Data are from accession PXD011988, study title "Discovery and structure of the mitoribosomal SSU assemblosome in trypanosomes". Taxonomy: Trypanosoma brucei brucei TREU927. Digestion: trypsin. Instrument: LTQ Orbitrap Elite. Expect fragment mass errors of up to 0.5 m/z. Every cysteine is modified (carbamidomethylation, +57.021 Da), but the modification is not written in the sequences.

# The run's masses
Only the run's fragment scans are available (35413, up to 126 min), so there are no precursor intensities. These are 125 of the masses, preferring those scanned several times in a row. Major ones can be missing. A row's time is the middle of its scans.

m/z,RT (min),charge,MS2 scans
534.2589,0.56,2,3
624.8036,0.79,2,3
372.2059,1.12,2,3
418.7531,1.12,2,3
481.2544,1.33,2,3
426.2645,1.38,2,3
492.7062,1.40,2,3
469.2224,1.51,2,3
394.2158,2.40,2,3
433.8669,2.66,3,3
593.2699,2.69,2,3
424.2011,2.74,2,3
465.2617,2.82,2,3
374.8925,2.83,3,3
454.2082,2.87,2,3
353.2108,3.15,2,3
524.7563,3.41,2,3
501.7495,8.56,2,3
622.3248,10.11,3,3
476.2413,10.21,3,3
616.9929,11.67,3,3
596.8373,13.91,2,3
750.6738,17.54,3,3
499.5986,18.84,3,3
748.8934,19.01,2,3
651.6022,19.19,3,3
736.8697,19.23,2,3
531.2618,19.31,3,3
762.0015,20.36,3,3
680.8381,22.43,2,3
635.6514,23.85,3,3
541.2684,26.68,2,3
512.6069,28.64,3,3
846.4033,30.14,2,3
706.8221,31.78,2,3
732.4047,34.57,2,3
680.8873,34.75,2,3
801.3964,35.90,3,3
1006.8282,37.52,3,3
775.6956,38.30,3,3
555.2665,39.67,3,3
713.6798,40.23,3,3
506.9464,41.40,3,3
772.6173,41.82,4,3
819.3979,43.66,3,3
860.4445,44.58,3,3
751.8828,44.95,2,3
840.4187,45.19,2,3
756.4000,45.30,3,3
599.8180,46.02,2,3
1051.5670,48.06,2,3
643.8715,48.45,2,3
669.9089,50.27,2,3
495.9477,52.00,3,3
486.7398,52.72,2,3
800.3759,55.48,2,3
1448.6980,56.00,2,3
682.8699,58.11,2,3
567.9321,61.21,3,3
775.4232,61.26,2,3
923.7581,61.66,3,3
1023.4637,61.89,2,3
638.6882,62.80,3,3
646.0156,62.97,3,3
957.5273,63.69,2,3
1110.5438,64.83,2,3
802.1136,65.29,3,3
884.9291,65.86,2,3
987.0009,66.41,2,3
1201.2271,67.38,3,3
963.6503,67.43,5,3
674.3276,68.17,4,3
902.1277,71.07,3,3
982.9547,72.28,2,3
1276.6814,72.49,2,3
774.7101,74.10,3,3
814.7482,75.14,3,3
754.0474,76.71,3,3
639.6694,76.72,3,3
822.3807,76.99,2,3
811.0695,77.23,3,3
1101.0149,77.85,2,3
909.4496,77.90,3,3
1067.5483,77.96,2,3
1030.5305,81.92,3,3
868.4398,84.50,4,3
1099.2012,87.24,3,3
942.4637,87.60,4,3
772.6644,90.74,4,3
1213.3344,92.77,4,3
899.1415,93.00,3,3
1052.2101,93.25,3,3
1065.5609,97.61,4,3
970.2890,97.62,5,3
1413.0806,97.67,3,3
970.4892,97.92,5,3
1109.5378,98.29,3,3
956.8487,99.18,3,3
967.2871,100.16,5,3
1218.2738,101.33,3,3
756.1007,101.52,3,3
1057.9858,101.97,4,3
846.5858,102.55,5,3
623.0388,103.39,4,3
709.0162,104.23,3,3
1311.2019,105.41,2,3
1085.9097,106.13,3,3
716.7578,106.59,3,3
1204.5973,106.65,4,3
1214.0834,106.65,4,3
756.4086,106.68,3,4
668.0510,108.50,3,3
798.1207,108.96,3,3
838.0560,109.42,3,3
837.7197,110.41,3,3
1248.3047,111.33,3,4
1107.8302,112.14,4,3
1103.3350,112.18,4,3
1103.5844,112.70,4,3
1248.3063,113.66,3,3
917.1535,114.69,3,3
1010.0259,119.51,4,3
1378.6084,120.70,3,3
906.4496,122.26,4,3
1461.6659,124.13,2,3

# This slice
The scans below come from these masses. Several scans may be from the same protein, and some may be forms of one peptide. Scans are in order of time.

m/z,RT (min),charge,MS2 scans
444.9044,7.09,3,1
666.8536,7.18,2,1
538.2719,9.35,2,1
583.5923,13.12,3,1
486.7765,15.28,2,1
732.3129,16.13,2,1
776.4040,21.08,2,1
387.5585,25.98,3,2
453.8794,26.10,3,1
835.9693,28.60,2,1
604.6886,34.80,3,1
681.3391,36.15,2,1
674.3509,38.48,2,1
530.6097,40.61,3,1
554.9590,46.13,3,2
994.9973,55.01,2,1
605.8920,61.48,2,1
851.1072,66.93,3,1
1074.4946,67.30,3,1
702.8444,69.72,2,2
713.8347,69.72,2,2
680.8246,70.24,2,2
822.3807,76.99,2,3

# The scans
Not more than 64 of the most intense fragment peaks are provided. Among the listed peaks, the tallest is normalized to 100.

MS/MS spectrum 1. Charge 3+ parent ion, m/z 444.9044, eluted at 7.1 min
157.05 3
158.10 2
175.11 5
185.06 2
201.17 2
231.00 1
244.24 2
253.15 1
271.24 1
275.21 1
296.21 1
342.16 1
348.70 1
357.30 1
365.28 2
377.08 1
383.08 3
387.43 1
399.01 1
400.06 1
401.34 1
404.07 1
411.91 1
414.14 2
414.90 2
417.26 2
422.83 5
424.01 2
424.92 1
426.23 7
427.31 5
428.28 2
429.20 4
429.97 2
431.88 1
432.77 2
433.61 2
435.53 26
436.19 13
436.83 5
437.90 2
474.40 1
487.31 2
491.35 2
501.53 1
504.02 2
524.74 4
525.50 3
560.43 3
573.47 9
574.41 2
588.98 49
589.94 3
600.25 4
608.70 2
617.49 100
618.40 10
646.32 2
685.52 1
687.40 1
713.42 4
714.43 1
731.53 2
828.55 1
Assignment: VGGASEVEISEKK (0.99)
Source protein: Chaperonin Hsp60, mitochondrial, putative (Tb11.01.6680, Q381T1)
Annotated peaks:
y12++: 617.49
y11++: 588.98
b7+: 600.25
y9++: 524.74
b2+: 157.05
y10++: 560.43

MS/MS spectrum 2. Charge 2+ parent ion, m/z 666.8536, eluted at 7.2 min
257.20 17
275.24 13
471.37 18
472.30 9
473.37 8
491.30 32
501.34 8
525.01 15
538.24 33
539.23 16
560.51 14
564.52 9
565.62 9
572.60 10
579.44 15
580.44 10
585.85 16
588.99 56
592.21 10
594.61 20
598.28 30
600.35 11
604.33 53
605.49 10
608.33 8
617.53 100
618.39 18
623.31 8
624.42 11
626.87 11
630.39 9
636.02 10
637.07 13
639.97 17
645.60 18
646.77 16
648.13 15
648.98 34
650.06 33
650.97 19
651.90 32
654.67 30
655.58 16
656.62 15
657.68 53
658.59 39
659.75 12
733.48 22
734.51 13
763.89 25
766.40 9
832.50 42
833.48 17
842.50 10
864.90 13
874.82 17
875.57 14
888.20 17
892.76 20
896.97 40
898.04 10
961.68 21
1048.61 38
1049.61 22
Same neutral mass as scan 1, at another charge and at about the same time. The peaks in common include that scan's b7+, y9++, y10++, y11++ and y12++.
Assignment: VGGASEVEISEKK (0.99)
Source protein: Chaperonin Hsp60, mitochondrial, putative (Tb11.01.6680, Q381T1)
Annotated peaks:
y12++: 617.53
y11++: 588.99
y5+: 604.33
precursor-H2O++: 657.68
y7+: 832.50
y9+: 1048.61
y4+: 491.30
y6+: 733.48
y9+ 13C: 1049.61
y8+: 961.68
a4+ or y2-H2O+: 257.20
y7+ 13C: 833.48
y9++: 525.01
y10++: 560.51
y2+: 275.24
y6+ 13C: 734.51
b7+: 600.35
y5+ 13C: 605.49
b9+: 842.50
b6+: 501.34

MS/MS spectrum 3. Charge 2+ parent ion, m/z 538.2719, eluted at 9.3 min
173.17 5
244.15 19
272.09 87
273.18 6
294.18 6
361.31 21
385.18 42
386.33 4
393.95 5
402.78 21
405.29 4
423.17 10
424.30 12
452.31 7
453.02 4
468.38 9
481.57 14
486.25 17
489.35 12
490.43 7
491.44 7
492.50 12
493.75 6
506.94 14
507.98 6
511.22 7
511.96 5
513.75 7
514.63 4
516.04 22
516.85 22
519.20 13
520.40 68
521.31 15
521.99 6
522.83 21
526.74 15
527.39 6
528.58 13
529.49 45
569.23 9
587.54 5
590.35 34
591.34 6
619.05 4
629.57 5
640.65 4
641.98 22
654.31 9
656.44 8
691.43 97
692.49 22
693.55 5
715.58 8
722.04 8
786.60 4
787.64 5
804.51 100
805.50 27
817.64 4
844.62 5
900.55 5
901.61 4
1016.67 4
Assignment: DGVITTQEGR (0.99)
Source protein: Chaperonin Hsp60, mitochondrial, putative (Tb11.01.6680, Q381T1)
Annotated peaks:
y7+: 804.51
y6+: 691.43
b3+: 272.09
precursor-H2O++: 529.49
b4+: 385.18
y5+: 590.35
y7+ 13C: 805.50
y6+ 13C: 692.49
y3+: 361.31
y7++: 402.78
a3+: 244.15
b5+: 486.25
y4+: 489.35
b5-H2O+: 468.38
b6-H2O+: 569.23
b7+: 715.58
y8++: 452.31
y5+ 13C: 591.34
b2+: 173.17
b6+: 587.54
b8+: 844.62
y7-H2O+: 786.60
b4+ 13C: 386.33

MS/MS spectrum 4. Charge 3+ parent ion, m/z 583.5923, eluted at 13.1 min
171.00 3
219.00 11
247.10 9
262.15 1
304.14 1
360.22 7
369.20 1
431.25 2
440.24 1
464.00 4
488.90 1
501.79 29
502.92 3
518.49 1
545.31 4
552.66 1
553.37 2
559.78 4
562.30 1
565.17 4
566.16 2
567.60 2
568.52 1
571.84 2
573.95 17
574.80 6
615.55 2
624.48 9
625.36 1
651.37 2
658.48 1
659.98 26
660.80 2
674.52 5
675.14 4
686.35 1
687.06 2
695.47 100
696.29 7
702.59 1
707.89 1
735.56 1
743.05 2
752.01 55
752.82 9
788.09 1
Assignment: DMIAAEDHEYNRER (0.99)
Source protein: Chaperonin Hsp60, mitochondrial, putative (Tb11.01.6680, Q381T1)
Annotated peaks:
y11++: 695.47
y12++: 752.01
y12+++: 501.79
y10++: 659.98
a2+: 219.00
b2+: 247.10
y9++: 624.48
b3+: 360.22
y8++: 559.78
y11+++: 464.00
y12-H2O++: 743.05

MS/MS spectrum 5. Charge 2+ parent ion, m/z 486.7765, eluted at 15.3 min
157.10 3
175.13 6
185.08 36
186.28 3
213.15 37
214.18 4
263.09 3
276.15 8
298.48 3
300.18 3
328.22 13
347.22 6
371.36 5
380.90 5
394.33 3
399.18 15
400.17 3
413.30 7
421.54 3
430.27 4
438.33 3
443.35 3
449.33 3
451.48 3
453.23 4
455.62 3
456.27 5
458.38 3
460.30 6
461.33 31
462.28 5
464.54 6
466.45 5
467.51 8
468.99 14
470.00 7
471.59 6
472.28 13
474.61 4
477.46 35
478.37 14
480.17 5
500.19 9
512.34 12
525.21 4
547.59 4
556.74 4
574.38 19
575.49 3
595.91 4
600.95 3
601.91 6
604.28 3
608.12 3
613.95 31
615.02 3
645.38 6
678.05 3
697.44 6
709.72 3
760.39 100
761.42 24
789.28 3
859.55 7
Assignment: IVDALNATR (0.99)
Source protein: Chaperonin Hsp60, mitochondrial, putative (Tb11.01.6680, Q381T1)
Annotated peaks:
y7+: 760.39
b2+: 213.15
a2+: 185.08
precursor-H2O++: 477.46
y4+: 461.33
y7+ 13C: 761.42
y5+: 574.38
b4+: 399.18
b3+: 328.22
b5+: 512.34
y2+: 276.15
y8+: 859.55
y3+: 347.22
b7+: 697.44
y1+: 175.13
y6+: 645.38
y4+ 13C: 462.28
y1-H2O+: 157.10
y4-H2O+: 443.35
b4+ 13C: 400.17
y5+ 13C: 575.49
a3+: 300.18

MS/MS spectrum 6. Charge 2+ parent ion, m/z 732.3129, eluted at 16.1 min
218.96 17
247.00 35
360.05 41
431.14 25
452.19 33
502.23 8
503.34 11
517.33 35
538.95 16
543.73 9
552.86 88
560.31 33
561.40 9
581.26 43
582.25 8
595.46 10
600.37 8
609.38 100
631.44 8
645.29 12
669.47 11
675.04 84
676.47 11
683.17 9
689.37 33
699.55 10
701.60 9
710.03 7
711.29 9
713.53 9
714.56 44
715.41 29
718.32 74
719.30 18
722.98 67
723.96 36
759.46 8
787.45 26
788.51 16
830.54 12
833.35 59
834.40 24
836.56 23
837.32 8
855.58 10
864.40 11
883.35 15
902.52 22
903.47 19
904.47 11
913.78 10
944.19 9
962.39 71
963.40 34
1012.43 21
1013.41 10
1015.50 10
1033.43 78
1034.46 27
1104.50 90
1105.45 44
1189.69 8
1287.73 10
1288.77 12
Relative to scan 4, the neutral mass is about 285.14 Da lighter. The peaks in common include scan 4's b2+ and b3+. Moved by the same mass, divided by the ion's charge: scan 4's y10++ to 517.33 (y8++ here), y11++ to 552.86 (y9++ here), y12++ to 609.38 (y10++ here).
Assignment: DMIAAEDHEYNR (0.99)
Source protein: Chaperonin Hsp60, mitochondrial, putative (Tb11.01.6680, Q381T1)
Annotated peaks:
y10++: 609.38
y9+: 1104.50
y9++: 552.86
y11++: 675.04
y8+: 1033.43
y5+: 718.32
y7+: 962.39
precursor-H2O++: 722.98
y6+: 833.35
y9+ 13C: 1105.45
y4+: 581.26
b3+: 360.05
y8++: 517.33
b2+: 247.00
y7+ 13C: 963.40
y3+: 452.19
y8+ 13C: 1034.46
b4+: 431.14
y6+ 13C: 834.40
b9+: 1012.43
y5+ 13C: 719.30
a2+: 218.96
b8+: 883.35
b11++: 645.29
b9+ 13C: 1013.41
y4+ 13C: 582.25
b5+: 502.23

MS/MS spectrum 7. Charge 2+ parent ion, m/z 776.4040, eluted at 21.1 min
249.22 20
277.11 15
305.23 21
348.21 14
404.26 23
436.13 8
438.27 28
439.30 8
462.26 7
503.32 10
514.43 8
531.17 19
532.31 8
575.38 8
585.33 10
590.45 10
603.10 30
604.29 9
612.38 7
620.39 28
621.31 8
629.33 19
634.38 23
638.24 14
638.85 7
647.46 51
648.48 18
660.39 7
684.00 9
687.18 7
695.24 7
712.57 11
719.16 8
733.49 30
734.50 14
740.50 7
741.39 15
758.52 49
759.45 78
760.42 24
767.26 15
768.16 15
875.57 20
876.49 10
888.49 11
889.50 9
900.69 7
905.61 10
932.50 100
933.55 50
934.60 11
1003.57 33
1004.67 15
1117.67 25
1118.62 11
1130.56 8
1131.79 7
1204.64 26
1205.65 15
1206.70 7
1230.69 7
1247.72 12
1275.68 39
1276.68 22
Assignment: YIASNAGVEGSVVASK (0.99)
Source protein: Chaperonin Hsp60, mitochondrial, putative (Tb11.01.6680, Q381T1)
Annotated peaks:
y10+: 932.50
b8-NH3+ or y8-NH3+: 759.45
y7+: 647.46
y10+ 13C: 933.55
y14+: 1275.68
y11+: 1003.57
y13++: 603.10
y9++: 438.27
b6+: 620.39
y13+: 1204.64
y12+: 1117.67
y4+: 404.26
y14+ 13C: 1276.68
y3+: 305.23
y9+: 875.57
a2+: 249.22
y7-H2O+ or y14-H2O++: 629.33
y7+ 13C: 648.48
y11+ 13C: 1004.67
b2+: 277.11
y13+ 13C: 1205.65
b3+: 348.21
b13+: 1247.72
y12+ 13C: 1118.62
b9-NH3+: 888.49
y5+: 503.32
y9+ 13C: 876.49
b9+: 905.61
y6+: 590.45
b6+ 13C: 621.31
b12-H2O+: 1130.56
b13-NH3+: 1230.69
b7-NH3+: 660.39

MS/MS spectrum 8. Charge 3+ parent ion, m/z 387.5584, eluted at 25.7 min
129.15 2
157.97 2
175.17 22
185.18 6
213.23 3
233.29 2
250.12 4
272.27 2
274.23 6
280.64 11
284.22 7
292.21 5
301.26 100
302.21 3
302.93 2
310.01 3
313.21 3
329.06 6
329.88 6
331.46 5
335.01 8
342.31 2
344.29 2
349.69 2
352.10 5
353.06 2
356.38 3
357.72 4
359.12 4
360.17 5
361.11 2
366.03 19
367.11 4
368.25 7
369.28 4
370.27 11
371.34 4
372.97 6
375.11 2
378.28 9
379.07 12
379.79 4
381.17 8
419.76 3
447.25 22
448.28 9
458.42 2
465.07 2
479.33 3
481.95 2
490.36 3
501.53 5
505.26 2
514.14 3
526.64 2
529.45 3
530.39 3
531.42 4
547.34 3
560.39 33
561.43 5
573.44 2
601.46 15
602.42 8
Assignment: HLPVLPMTPR (0.95)
Source protein: Uncharacterized protein (Tb11.01.0500, Q384L5)
Annotated peaks:
y5++: 301.26
b5+: 560.39
b4+: 447.25
y1+: 175.17
y5+: 601.46
b5++: 280.64
b4+ 13C: 448.28
y5+ 13C: 602.42
b5+ 13C: 561.43
y2+: 272.27

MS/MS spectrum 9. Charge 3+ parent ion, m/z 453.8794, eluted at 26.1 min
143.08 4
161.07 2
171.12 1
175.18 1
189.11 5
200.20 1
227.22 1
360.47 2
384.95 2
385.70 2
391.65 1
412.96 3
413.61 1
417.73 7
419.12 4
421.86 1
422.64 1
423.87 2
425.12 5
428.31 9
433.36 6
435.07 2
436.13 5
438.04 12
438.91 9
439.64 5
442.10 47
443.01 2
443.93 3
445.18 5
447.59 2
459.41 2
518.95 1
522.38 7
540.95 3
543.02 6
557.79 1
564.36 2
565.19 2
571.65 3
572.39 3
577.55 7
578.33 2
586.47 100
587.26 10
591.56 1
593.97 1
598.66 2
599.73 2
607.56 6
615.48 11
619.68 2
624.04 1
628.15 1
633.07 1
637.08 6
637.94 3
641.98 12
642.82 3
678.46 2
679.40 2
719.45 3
Assignment: not identified

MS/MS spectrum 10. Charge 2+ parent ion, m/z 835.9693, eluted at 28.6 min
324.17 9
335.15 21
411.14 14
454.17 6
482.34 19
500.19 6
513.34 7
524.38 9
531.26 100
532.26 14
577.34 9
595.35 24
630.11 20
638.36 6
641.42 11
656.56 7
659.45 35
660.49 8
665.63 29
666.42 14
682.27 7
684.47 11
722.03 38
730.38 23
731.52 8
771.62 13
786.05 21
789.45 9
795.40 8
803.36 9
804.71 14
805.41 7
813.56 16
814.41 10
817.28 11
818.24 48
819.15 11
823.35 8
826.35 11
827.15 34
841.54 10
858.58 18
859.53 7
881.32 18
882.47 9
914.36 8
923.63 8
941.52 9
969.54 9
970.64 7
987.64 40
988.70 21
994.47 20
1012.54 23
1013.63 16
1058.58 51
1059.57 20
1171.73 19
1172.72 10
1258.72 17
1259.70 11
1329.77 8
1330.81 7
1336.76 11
Assignment: EVLASLAEQAKPVTSK (0.99)
Source protein: Chaperonin Hsp60, mitochondrial, putative (Tb11.01.6680, Q381T1)
Annotated peaks:
y5+: 531.26
y10+: 1058.58
y9+: 987.64
y14++: 722.03
y6+: 659.45
precursor-H2O++: 827.15
y13++: 665.63
b6-H2O+: 595.35
b10+: 1012.54
y7+: 730.38
y3+: 335.15
y9+ 13C: 988.70
y10+ 13C: 1059.57
y12++: 630.11
b10-H2O+: 994.47
y11+: 1171.73
b5-H2O+: 482.34
y8+: 858.58
y12+: 1258.72
b8+: 813.56
b10+ 13C: 1013.63
y5+ 13C: 532.26
y15++: 771.62
b7+: 684.47
y6-H2O+: 641.42
b13+: 1336.76
y12+ 13C: 1259.70
b8+ 13C: 814.41
y11+ 13C: 1172.72
y8-NH3+: 841.54
b3-H2O+: 324.17
b9+: 941.52
y9-H2O+: 969.54
y7+ 13C: 731.52
y6+ 13C: 660.49
b9-H2O+: 923.63
y13+: 1329.77
b8-H2O+: 795.40
y13+ 13C: 1330.81
y5-H2O+: 513.34
y8+ 13C: 859.53
b5+: 500.19

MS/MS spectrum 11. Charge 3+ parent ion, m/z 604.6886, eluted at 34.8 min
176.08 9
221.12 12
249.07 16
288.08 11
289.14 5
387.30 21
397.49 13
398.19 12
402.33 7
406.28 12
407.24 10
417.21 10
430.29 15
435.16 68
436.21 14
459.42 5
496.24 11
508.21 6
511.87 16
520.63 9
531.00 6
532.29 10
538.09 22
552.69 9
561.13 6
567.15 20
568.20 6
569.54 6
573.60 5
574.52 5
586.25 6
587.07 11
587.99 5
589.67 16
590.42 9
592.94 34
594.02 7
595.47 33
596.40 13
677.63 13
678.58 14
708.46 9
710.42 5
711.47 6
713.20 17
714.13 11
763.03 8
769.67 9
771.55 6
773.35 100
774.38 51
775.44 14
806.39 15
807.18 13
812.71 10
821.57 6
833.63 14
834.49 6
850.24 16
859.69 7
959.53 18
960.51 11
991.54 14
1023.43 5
Assignment: LSSVAHILPALNHAIQK (0.99)
Source protein: Chaperonin Hsp60, mitochondrial, putative (Tb11.01.6680, Q381T1)
Annotated peaks:
b6+: 595.47
b4+: 387.30
b14++: 713.20
y16++: 850.24
a5+: 430.29
y15++ or y7-NH3+: 806.39
y9+: 991.54
b16++: 833.63
b13++: 677.63
y9++: 496.24
b3+: 288.08
b7+: 708.46
b15++: 769.67
y14++: 763.03
b8-H2O++: 402.33
b8+: 821.57
y6+: 710.42
y4+: 459.42

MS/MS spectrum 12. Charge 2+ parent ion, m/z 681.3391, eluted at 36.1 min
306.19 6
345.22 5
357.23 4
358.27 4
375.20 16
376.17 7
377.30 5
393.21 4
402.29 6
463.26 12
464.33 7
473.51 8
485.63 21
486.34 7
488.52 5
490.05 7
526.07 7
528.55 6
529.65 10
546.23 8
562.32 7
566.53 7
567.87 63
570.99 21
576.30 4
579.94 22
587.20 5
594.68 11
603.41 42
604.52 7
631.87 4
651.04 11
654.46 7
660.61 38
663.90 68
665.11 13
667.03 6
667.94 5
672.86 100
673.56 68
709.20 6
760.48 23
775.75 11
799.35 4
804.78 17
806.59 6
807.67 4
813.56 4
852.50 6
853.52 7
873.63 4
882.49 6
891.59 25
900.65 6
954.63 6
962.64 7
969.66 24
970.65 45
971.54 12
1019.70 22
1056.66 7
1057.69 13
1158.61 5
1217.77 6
Assignment: GFTSPYFVTNTK (0.65)
Source protein: Chaperonin Hsp60, mitochondrial, putative (Tb11.01.6680, Q381T1), if the peptide is right
Annotated peaks:
y8+: 969.66
y8++: 485.63
b4-H2O+: 375.20
y4+: 463.26
b5+: 490.05
y9+: 1056.66
y5+: 562.32
b3+: 306.19
y3-NH3+: 345.22
b4+: 393.21

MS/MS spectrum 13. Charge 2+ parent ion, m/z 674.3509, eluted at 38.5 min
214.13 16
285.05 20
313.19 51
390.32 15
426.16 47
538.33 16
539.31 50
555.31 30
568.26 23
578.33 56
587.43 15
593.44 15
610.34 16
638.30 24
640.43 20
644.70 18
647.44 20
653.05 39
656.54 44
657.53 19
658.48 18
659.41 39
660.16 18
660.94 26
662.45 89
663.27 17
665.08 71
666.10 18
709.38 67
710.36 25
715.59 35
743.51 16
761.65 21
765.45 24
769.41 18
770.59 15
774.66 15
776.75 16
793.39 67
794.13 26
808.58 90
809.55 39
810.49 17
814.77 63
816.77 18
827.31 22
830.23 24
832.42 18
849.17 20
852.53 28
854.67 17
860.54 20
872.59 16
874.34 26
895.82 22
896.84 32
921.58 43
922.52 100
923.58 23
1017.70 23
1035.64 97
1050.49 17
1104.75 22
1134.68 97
Assignment: NVVLEMPYASPK (0.99)
Source protein: Chaperonin Hsp60, mitochondrial, putative (Tb11.01.6680, Q381T1)
Annotated peaks:
y8+: 922.52
y9+: 1035.64
y10+: 1134.68
y6+: 662.45
precursor-H2O++: 665.08
y7+: 793.39
b3+: 313.19
b4+: 426.16
b5+: 555.31
b7-H2O+: 765.45
b9+: 1017.70
y8+ 13C: 923.58
b10+: 1104.75
a3+: 285.05
y6+ 13C: 663.27
b5-NH3+: 538.33
b2+: 214.13

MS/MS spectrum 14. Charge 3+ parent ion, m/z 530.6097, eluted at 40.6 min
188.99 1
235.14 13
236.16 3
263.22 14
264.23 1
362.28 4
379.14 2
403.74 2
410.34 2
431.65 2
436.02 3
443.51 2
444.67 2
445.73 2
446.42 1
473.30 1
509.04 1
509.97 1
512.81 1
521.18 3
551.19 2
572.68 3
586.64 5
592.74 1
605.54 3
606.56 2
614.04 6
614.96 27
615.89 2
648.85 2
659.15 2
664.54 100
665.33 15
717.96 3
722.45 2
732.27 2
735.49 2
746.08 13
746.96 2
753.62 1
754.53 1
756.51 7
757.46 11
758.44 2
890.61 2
Assignment: VYVGAMNVPVEFHK (0.90)
Annotated peaks:
y12++: 664.54
y11++: 614.96
b2+: 263.22
y13++: 746.08
a2+: 235.14
y6+: 756.51
y10++: 586.64
b3+: 362.28
y12+++: 443.51

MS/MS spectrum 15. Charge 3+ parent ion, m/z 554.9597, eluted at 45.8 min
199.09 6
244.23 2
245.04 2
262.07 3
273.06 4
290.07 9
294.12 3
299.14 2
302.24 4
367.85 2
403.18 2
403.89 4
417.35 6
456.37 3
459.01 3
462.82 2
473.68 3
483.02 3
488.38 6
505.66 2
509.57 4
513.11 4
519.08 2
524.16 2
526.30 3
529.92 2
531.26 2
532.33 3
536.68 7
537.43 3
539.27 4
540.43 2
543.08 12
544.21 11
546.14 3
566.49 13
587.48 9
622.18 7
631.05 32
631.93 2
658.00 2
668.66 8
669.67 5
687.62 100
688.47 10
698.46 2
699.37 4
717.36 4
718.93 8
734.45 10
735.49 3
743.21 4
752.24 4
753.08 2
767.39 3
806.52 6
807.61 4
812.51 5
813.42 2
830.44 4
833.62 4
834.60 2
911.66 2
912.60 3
Assignment: CELENALVFVANRK (0.99)
Source protein: Chaperonin Hsp60, mitochondrial, putative (Tb11.01.6680, Q381T1)
Annotated peaks:
y12++: 687.62
y11++: 631.05
y10++: 566.49
y6+: 734.45
b2+: 290.07
y5+: 587.48
y4+: 488.38
b6+: 717.36
b6-H2O+: 699.37
y7+: 833.62
b7+: 830.44
y6+ 13C: 735.49
b4+: 532.33
b3+: 403.18
y7+ 13C: 834.60

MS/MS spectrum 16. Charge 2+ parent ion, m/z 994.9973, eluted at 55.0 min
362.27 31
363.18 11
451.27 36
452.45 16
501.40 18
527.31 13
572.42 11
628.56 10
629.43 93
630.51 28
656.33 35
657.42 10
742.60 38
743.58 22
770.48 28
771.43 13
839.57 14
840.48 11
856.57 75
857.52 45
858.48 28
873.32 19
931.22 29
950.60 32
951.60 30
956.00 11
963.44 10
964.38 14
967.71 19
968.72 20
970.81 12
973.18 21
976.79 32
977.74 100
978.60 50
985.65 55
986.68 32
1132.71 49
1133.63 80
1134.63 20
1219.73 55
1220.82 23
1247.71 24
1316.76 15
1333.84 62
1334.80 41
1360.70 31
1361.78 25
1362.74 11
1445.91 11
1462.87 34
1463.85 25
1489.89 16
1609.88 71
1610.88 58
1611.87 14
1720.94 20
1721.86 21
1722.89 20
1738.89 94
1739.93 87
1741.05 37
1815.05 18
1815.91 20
Assignment: HIEFENSFENLGANLVR (0.99)
Source protein: Chaperonin Hsp60, mitochondrial, putative (Tb11.01.6680, Q381T1)
Annotated peaks:
y15+: 1738.89
y6+: 629.43
y15+ 13C: 1739.93
b9+: 1133.63
y8+: 856.57
y14+: 1609.88
y12+: 1333.84
y14+ 13C: 1610.88
y11+: 1219.73
y9+: 985.65
y10+: 1132.71
y12+ 13C: 1334.80
y7+: 742.60
b5+: 656.33
y13+: 1462.87
y9+ 13C: 986.68
b11+: 1360.70
b3-H2O+: 362.27
b6+: 770.48
y6+ 13C: 630.51
b11+ 13C: 1361.78
y13+ 13C: 1463.85
b10+: 1247.71
y11+ 13C: 1220.82
y7+ 13C: 743.58
y15-H2O+: 1720.94
b16+ 13C: 1815.91
b9+ 13C: 1134.63
y9-H2O+: 967.71
y4+: 501.40
b16+: 1815.05
y12-NH3+: 1316.76
y8-NH3+ or b7-H2O+: 839.57
b6+ 13C: 771.43
b4+: 527.31
y5+: 572.42
b5+ 13C: 657.42

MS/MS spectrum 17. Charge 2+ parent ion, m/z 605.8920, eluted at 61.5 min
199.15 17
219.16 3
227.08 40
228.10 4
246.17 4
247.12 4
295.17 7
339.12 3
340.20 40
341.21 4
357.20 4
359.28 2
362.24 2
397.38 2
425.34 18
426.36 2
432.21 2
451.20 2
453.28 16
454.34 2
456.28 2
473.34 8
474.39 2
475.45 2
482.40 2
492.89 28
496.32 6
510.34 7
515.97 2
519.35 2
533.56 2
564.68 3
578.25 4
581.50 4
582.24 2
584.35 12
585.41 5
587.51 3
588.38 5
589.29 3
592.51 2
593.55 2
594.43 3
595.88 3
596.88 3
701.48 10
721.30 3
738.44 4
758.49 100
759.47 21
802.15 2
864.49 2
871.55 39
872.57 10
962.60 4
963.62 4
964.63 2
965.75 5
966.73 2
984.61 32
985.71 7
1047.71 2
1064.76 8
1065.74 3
Assignment: LLLLGVENLVK (0.99)
Source protein: Chaperonin Hsp60, mitochondrial, putative (Tb11.01.6680, Q381T1)
Annotated peaks:
y7+: 758.49
b3+: 340.20
b2+: 227.08
y8+: 871.55
y9+: 984.61
y9++: 492.89
y7+ 13C: 759.47
a4+: 425.34
a2+: 199.15
b4+: 453.28
y5-H2O+: 584.35
y6+: 701.48
y8+ 13C: 872.57
b10+: 1064.76
y4+: 473.34
y9+ 13C: 985.71
b5+: 510.34
b9+: 965.75
a6+: 581.50
y2+: 246.17
b7+: 738.44
b10+ 13C: 1065.74
a5+: 482.40
b10-NH3+: 1047.71
y3+: 359.28
b4+ 13C: 454.34
b9+ 13C: 966.73
y4+ 13C: 474.39
y4-NH3+: 456.28

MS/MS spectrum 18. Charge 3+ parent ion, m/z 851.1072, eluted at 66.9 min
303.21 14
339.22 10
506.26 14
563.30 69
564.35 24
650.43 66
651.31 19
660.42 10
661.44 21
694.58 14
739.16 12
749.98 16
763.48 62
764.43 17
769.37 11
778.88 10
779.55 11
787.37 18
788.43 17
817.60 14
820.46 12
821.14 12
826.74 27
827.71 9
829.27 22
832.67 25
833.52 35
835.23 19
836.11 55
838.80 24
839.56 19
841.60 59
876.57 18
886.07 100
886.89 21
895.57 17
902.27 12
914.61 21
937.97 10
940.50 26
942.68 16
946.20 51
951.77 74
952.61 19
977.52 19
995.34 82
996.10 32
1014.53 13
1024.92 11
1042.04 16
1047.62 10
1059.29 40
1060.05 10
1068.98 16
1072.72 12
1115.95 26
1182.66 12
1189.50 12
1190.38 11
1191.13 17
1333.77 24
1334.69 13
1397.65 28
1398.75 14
Assignment: QVAGLTNDTAGDGTTTATILSGAIFR (0.90)
Source protein: Chaperonin Hsp60, mitochondrial, putative (Tb11.01.6680, Q381T1)
Annotated peaks:
b19-H2O++: 886.07
b21++: 995.34
b20++: 951.77
y5+: 563.30
y6+: 650.43
y7+: 763.48
b23++: 1059.29
y17++: 826.74
b24++: 1115.95
y5+ 13C: 564.35
b18++: 838.80
y9+: 977.52
y8+: 876.57
y7+ 13C: 764.43
y21++: 1042.04
b20-H2O++: 942.68
y4+: 506.26
b22-H2O++: 1014.53
b25++: 1189.50
b17-H2O++: 778.88
b4-NH3+: 339.22

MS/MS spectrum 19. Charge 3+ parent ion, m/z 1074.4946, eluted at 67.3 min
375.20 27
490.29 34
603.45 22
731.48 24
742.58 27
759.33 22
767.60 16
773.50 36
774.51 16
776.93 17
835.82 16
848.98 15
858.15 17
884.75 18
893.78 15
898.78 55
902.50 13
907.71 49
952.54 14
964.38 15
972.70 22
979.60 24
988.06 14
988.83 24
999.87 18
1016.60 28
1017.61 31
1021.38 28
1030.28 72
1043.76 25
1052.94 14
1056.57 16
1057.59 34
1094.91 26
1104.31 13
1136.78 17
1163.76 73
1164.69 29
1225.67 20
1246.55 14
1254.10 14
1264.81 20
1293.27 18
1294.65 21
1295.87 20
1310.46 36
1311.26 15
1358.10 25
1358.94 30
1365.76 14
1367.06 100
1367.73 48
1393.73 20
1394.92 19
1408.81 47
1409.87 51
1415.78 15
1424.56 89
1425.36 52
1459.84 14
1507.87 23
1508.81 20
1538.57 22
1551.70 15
Assignment: RNDPTFGYNAQTGEYVNMFNEGIIDPMK (0.99)
Source protein: Chaperonin Hsp60, mitochondrial, putative (Tb11.01.6680, Q381T1)
Annotated peaks:
b24++: 1367.06
b25++: 1424.56
y10+: 1163.76
b18++: 1030.28
y25-H2O++: 1409.87
b16++: 907.71
y12+: 1408.81
y7+: 773.50
b23++: 1310.46
y4+: 490.29
y10+ 13C: 1164.69
y9+: 1016.60
y3+: 375.20
y18++: 1043.76
y17++: 979.60
b6+: 731.48
y13+: 1507.87
y5+: 603.45
b27++: 1538.57
y11+: 1294.65
y13+ 13C: 1508.81
b15++: 858.15
b14-H2O++: 767.60
y7+ 13C: 774.51
b17++: 964.38
b14+: 1551.70
b15-H2O++: 848.98
b11-H2O+ or y22++: 1246.55
b12+: 1365.76
y8+: 902.50

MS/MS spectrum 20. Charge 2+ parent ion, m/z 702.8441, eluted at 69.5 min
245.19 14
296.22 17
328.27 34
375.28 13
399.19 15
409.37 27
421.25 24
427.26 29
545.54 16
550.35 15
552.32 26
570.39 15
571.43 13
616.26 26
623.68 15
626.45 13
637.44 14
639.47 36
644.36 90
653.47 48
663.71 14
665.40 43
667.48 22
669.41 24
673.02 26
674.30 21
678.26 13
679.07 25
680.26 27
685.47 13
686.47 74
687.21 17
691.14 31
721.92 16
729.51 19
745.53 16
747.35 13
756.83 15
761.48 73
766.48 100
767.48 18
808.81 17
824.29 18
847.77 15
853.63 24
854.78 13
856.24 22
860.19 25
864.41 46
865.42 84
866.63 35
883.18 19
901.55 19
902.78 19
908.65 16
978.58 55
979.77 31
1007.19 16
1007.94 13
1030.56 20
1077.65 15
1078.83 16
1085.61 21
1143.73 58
Assignment: GVYGPAVDAAELWG (0.90)
Source protein: Uncharacterized protein (Tb11.01.0500, Q384L5)
Annotated peaks:
b7+: 644.36
y7+: 761.48
b12+: 1143.73
y11+: 1085.61
b11+: 1030.56
b10+: 901.55
b6+: 545.54
y3+: 375.28
b7-H2O+: 626.45

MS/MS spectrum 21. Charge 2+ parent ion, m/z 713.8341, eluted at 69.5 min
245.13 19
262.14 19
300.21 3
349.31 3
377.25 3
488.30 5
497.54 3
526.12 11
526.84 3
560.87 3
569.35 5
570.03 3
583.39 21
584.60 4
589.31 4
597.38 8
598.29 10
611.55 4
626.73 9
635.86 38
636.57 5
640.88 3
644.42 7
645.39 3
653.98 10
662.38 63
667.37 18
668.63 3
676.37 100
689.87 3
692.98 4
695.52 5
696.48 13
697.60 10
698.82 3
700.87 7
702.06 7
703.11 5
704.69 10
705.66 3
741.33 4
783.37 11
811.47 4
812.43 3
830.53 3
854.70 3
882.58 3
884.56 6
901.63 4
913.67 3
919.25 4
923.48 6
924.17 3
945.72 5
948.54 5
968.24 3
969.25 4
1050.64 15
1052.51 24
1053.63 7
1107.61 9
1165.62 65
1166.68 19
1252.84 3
Compared with scan 20, the neutral mass is about 21.98 Da heavier. Shared peaks include scan 20's b7+ and b10+. Moved by the same mass: that scan's b11+ to 1052.51, b12+ to 1165.62, y7+ to 783.37, y11+ to 1107.61.
Assignment: GVYGPAVDAAELWG and a sodium ion in place of a proton (+21.982 Da), position not fixed by the fragments (0.90)
Source protein: Uncharacterized protein (Tb11.01.0500, Q384L5)
Annotated peaks:
b12+: 1165.62
b11+: 1052.51
y2+: 262.14
b12+ 13C: 1166.68
y2-NH3+: 245.13
y10+: 1050.64
y7+: 783.37
y4+: 526.12
precursor-H2O++: 704.69
y11+: 1107.61
y5+: 597.38
b11+ 13C: 1053.63
b7+: 644.42
b10+: 901.63
b8-H2O+: 741.33
b4+: 377.25
b9+: 830.53
b7+ 13C: 645.39
y8+: 882.58
a4+: 349.31

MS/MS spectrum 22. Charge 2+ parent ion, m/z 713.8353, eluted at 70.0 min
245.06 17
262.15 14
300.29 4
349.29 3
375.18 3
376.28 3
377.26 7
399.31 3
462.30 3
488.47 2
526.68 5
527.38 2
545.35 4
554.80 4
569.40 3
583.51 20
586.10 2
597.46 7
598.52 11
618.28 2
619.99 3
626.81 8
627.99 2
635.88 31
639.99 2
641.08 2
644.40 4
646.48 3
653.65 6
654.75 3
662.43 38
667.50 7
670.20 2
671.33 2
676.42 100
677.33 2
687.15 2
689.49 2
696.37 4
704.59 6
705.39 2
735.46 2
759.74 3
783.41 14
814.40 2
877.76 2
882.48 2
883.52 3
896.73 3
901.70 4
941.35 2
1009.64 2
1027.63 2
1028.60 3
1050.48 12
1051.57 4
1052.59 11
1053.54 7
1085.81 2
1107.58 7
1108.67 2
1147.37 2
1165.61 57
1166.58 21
The same precursor as scan 21. The peaks in common include that scan's b7+, b11+, b12+, y2+, y5+, y7+, y10+ and y11+.
Assignment: GVYGPAVDAAELWG and a sodium ion in place of a proton (+21.982 Da), position not fixed by the fragments (0.90)
Source protein: Uncharacterized protein (Tb11.01.0500, Q384L5)
Annotated peaks:
b12+: 1165.61
b12+ 13C: 1166.58
y7+: 783.41
y2+: 262.15
y10+: 1050.48
b11+: 1052.59
b4+: 377.26
y11+: 1107.58
y5+: 597.46
b11+ 13C: 1053.54
b7+: 644.40
y10+ 13C: 1051.57
b6+: 545.35
a4+: 349.29
b10-H2O+: 883.52
y3+: 375.18
y11+ 13C: 1108.67

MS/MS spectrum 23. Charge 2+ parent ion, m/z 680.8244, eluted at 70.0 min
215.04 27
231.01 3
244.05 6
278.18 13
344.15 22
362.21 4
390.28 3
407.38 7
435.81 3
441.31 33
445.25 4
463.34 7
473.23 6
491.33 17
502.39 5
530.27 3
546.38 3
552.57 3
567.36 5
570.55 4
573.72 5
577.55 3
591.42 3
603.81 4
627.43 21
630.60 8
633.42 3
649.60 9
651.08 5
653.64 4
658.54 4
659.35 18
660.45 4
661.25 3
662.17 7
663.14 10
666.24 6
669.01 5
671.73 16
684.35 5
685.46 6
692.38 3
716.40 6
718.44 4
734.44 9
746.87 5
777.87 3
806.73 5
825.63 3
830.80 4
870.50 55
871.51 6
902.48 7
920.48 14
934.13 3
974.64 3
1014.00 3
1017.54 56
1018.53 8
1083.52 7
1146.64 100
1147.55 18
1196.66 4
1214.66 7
Assignment: TLEFWGWYMK (0.99)
Source protein: Uncharacterized protein (Tb11.01.0500, Q384L5)
Annotated peaks:
y8+: 1146.64
y7+: 1017.54
y6+: 870.50
y3+: 441.31
b2+: 215.04
b3+: 344.15
y4+: 627.43
y8+ 13C: 1147.55
b5-H2O+: 659.35
b4+: 491.33
precursor-H2O++: 671.73
b7+: 920.48
y2+: 278.18
b6+: 734.44
y9++: 630.60
y7+ 13C: 1018.53
a4+: 463.34
b9+: 1214.66
b7-H2O+: 902.48
b8+: 1083.52
b6-H2O+: 716.40
y6+ 13C: 871.51
b4-H2O+: 473.23
y5+: 684.35
b9-H2O+: 1196.66
b5-H2O+ 13C: 660.45
y6++: 435.81

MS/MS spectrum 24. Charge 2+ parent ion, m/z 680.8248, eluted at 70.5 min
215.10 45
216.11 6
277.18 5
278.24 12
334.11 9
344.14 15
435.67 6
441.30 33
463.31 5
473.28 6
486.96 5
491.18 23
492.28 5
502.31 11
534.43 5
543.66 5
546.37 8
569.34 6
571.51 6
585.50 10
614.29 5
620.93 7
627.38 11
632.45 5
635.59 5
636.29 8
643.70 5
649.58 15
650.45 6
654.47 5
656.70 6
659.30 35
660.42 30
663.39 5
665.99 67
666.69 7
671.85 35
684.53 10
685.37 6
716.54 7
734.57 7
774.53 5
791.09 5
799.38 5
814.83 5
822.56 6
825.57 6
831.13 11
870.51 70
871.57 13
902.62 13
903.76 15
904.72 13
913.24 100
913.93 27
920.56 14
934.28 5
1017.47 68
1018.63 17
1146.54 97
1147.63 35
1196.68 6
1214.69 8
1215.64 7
Same precursor as scan 23. The peaks in common include scan 23's b9+, y2+, y3+, y4+, y5+, y6+, y7+ and y8+.
Assignment: TLEFWGWYMK (0.99)
Source protein: Uncharacterized protein (Tb11.01.0500, Q384L5)
Annotated peaks:
y8+: 1146.54
y6+: 870.51
y7+: 1017.47
b2+: 215.10
y8+ 13C: 1147.63
b5-H2O+: 659.30
precursor-H2O++: 671.85
y3+: 441.30
b4+: 491.18
y7+ 13C: 1018.63
b3+: 344.14
b7+: 920.56
y6+ 13C: 871.57
b7-H2O+: 902.62
y2+: 278.24
y4+: 627.38
y5+: 684.53
b9+: 1214.69
b9+ 13C: 1215.64
b6-H2O+: 716.54
b6+: 734.57
b4-H2O+: 473.28
b9-H2O+: 1196.68
b4+ 13C: 492.28
a4+: 463.31

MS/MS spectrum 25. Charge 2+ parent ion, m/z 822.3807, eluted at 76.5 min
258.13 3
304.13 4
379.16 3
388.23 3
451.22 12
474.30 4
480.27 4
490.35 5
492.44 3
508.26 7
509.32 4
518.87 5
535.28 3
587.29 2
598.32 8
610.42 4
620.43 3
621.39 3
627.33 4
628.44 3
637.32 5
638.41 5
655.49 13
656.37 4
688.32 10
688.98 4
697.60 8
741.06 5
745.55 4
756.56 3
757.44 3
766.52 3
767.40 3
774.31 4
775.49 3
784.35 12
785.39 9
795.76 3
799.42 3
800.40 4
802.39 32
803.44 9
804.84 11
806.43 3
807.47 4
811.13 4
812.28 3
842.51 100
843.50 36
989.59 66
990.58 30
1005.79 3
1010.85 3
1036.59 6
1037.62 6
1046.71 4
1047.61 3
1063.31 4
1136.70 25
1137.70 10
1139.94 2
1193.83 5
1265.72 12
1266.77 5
Assignment: no confident match

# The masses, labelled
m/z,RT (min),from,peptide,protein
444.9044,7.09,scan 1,VGGASEVEISEKK,"Chaperonin Hsp60, mitochondrial, putative (Q381T1)"
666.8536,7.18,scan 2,VGGASEVEISEKK,"Chaperonin Hsp60, mitochondrial, putative (Q381T1)"
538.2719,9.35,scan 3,DGVITTQEGR,"Chaperonin Hsp60, mitochondrial, putative (Q381T1)"
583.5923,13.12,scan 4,DMIAAEDHEYNRER,"Chaperonin Hsp60, mitochondrial, putative (Q381T1)"
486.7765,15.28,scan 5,IVDALNATR,"Chaperonin Hsp60, mitochondrial, putative (Q381T1)"
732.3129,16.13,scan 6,DMIAAEDHEYNR,"Chaperonin Hsp60, mitochondrial, putative (Q381T1)"
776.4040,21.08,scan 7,YIASNAGVEGSVVASK,"Chaperonin Hsp60, mitochondrial, putative (Q381T1)"
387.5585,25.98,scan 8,HLPVLPMTPR,Uncharacterized protein (Q384L5)
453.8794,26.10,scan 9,unassigned,-
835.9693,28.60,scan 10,EVLASLAEQAKPVTSK,"Chaperonin Hsp60, mitochondrial, putative (Q381T1)"
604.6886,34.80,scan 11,LSSVAHILPALNHAIQK,"Chaperonin Hsp60, mitochondrial, putative (Q381T1)"
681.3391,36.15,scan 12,GFTSPYFVTNTK (uncertain),"Chaperonin Hsp60, mitochondrial, putative (Q381T1), if the peptide is right"
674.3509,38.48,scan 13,NVVLEMPYASPK,"Chaperonin Hsp60, mitochondrial, putative (Q381T1)"
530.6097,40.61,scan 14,VYVGAMNVPVEFHK,-
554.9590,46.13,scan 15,CELENALVFVANRK,"Chaperonin Hsp60, mitochondrial, putative (Q381T1)"
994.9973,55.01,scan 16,HIEFENSFENLGANLVR,"Chaperonin Hsp60, mitochondrial, putative (Q381T1)"
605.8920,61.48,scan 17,LLLLGVENLVK,"Chaperonin Hsp60, mitochondrial, putative (Q381T1)"
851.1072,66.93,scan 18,QVAGLTNDTAGDGTTTATILSGAIFR,"Chaperonin Hsp60, mitochondrial, putative (Q381T1)"
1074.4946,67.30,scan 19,RNDPTFGYNAQTGEYVNMFNEGIIDPMK,"Chaperonin Hsp60, mitochondrial, putative (Q381T1)"
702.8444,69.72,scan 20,GVYGPAVDAAELWG,Uncharacterized protein (Q384L5)
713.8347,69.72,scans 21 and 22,"GVYGPAVDAAELWG and a sodium ion in place of a proton (+21.982 Da), position not fixed by the fragments",Uncharacterized protein (Q384L5)
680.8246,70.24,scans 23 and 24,TLEFWGWYMK,Uncharacterized protein (Q384L5)
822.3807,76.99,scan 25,unassigned,-

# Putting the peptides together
- Scans 1, 2, 3, 4, 5, 6, 7, 10, 11, 13, 15, 16, 17, 18 and 19: 14 peptides of Chaperonin Hsp60, mitochondrial, putative (Tb11.01.6680, Q381T1). These scans cover residues 28-38, 50-61, 72-114, 139-154, 185-194, 226-256, 366-379, 396-408, 411-419, 471-486 and 490-517 of its 594 residues. Scan 12 may belong here too.
- Scans 8, 20, 21, 22, 23 and 24: 3 peptides of Uncharacterized protein (Tb11.01.0500, Q384L5). These scans cover residues 107-116, 145-154 and 172-185 of its 185 residues.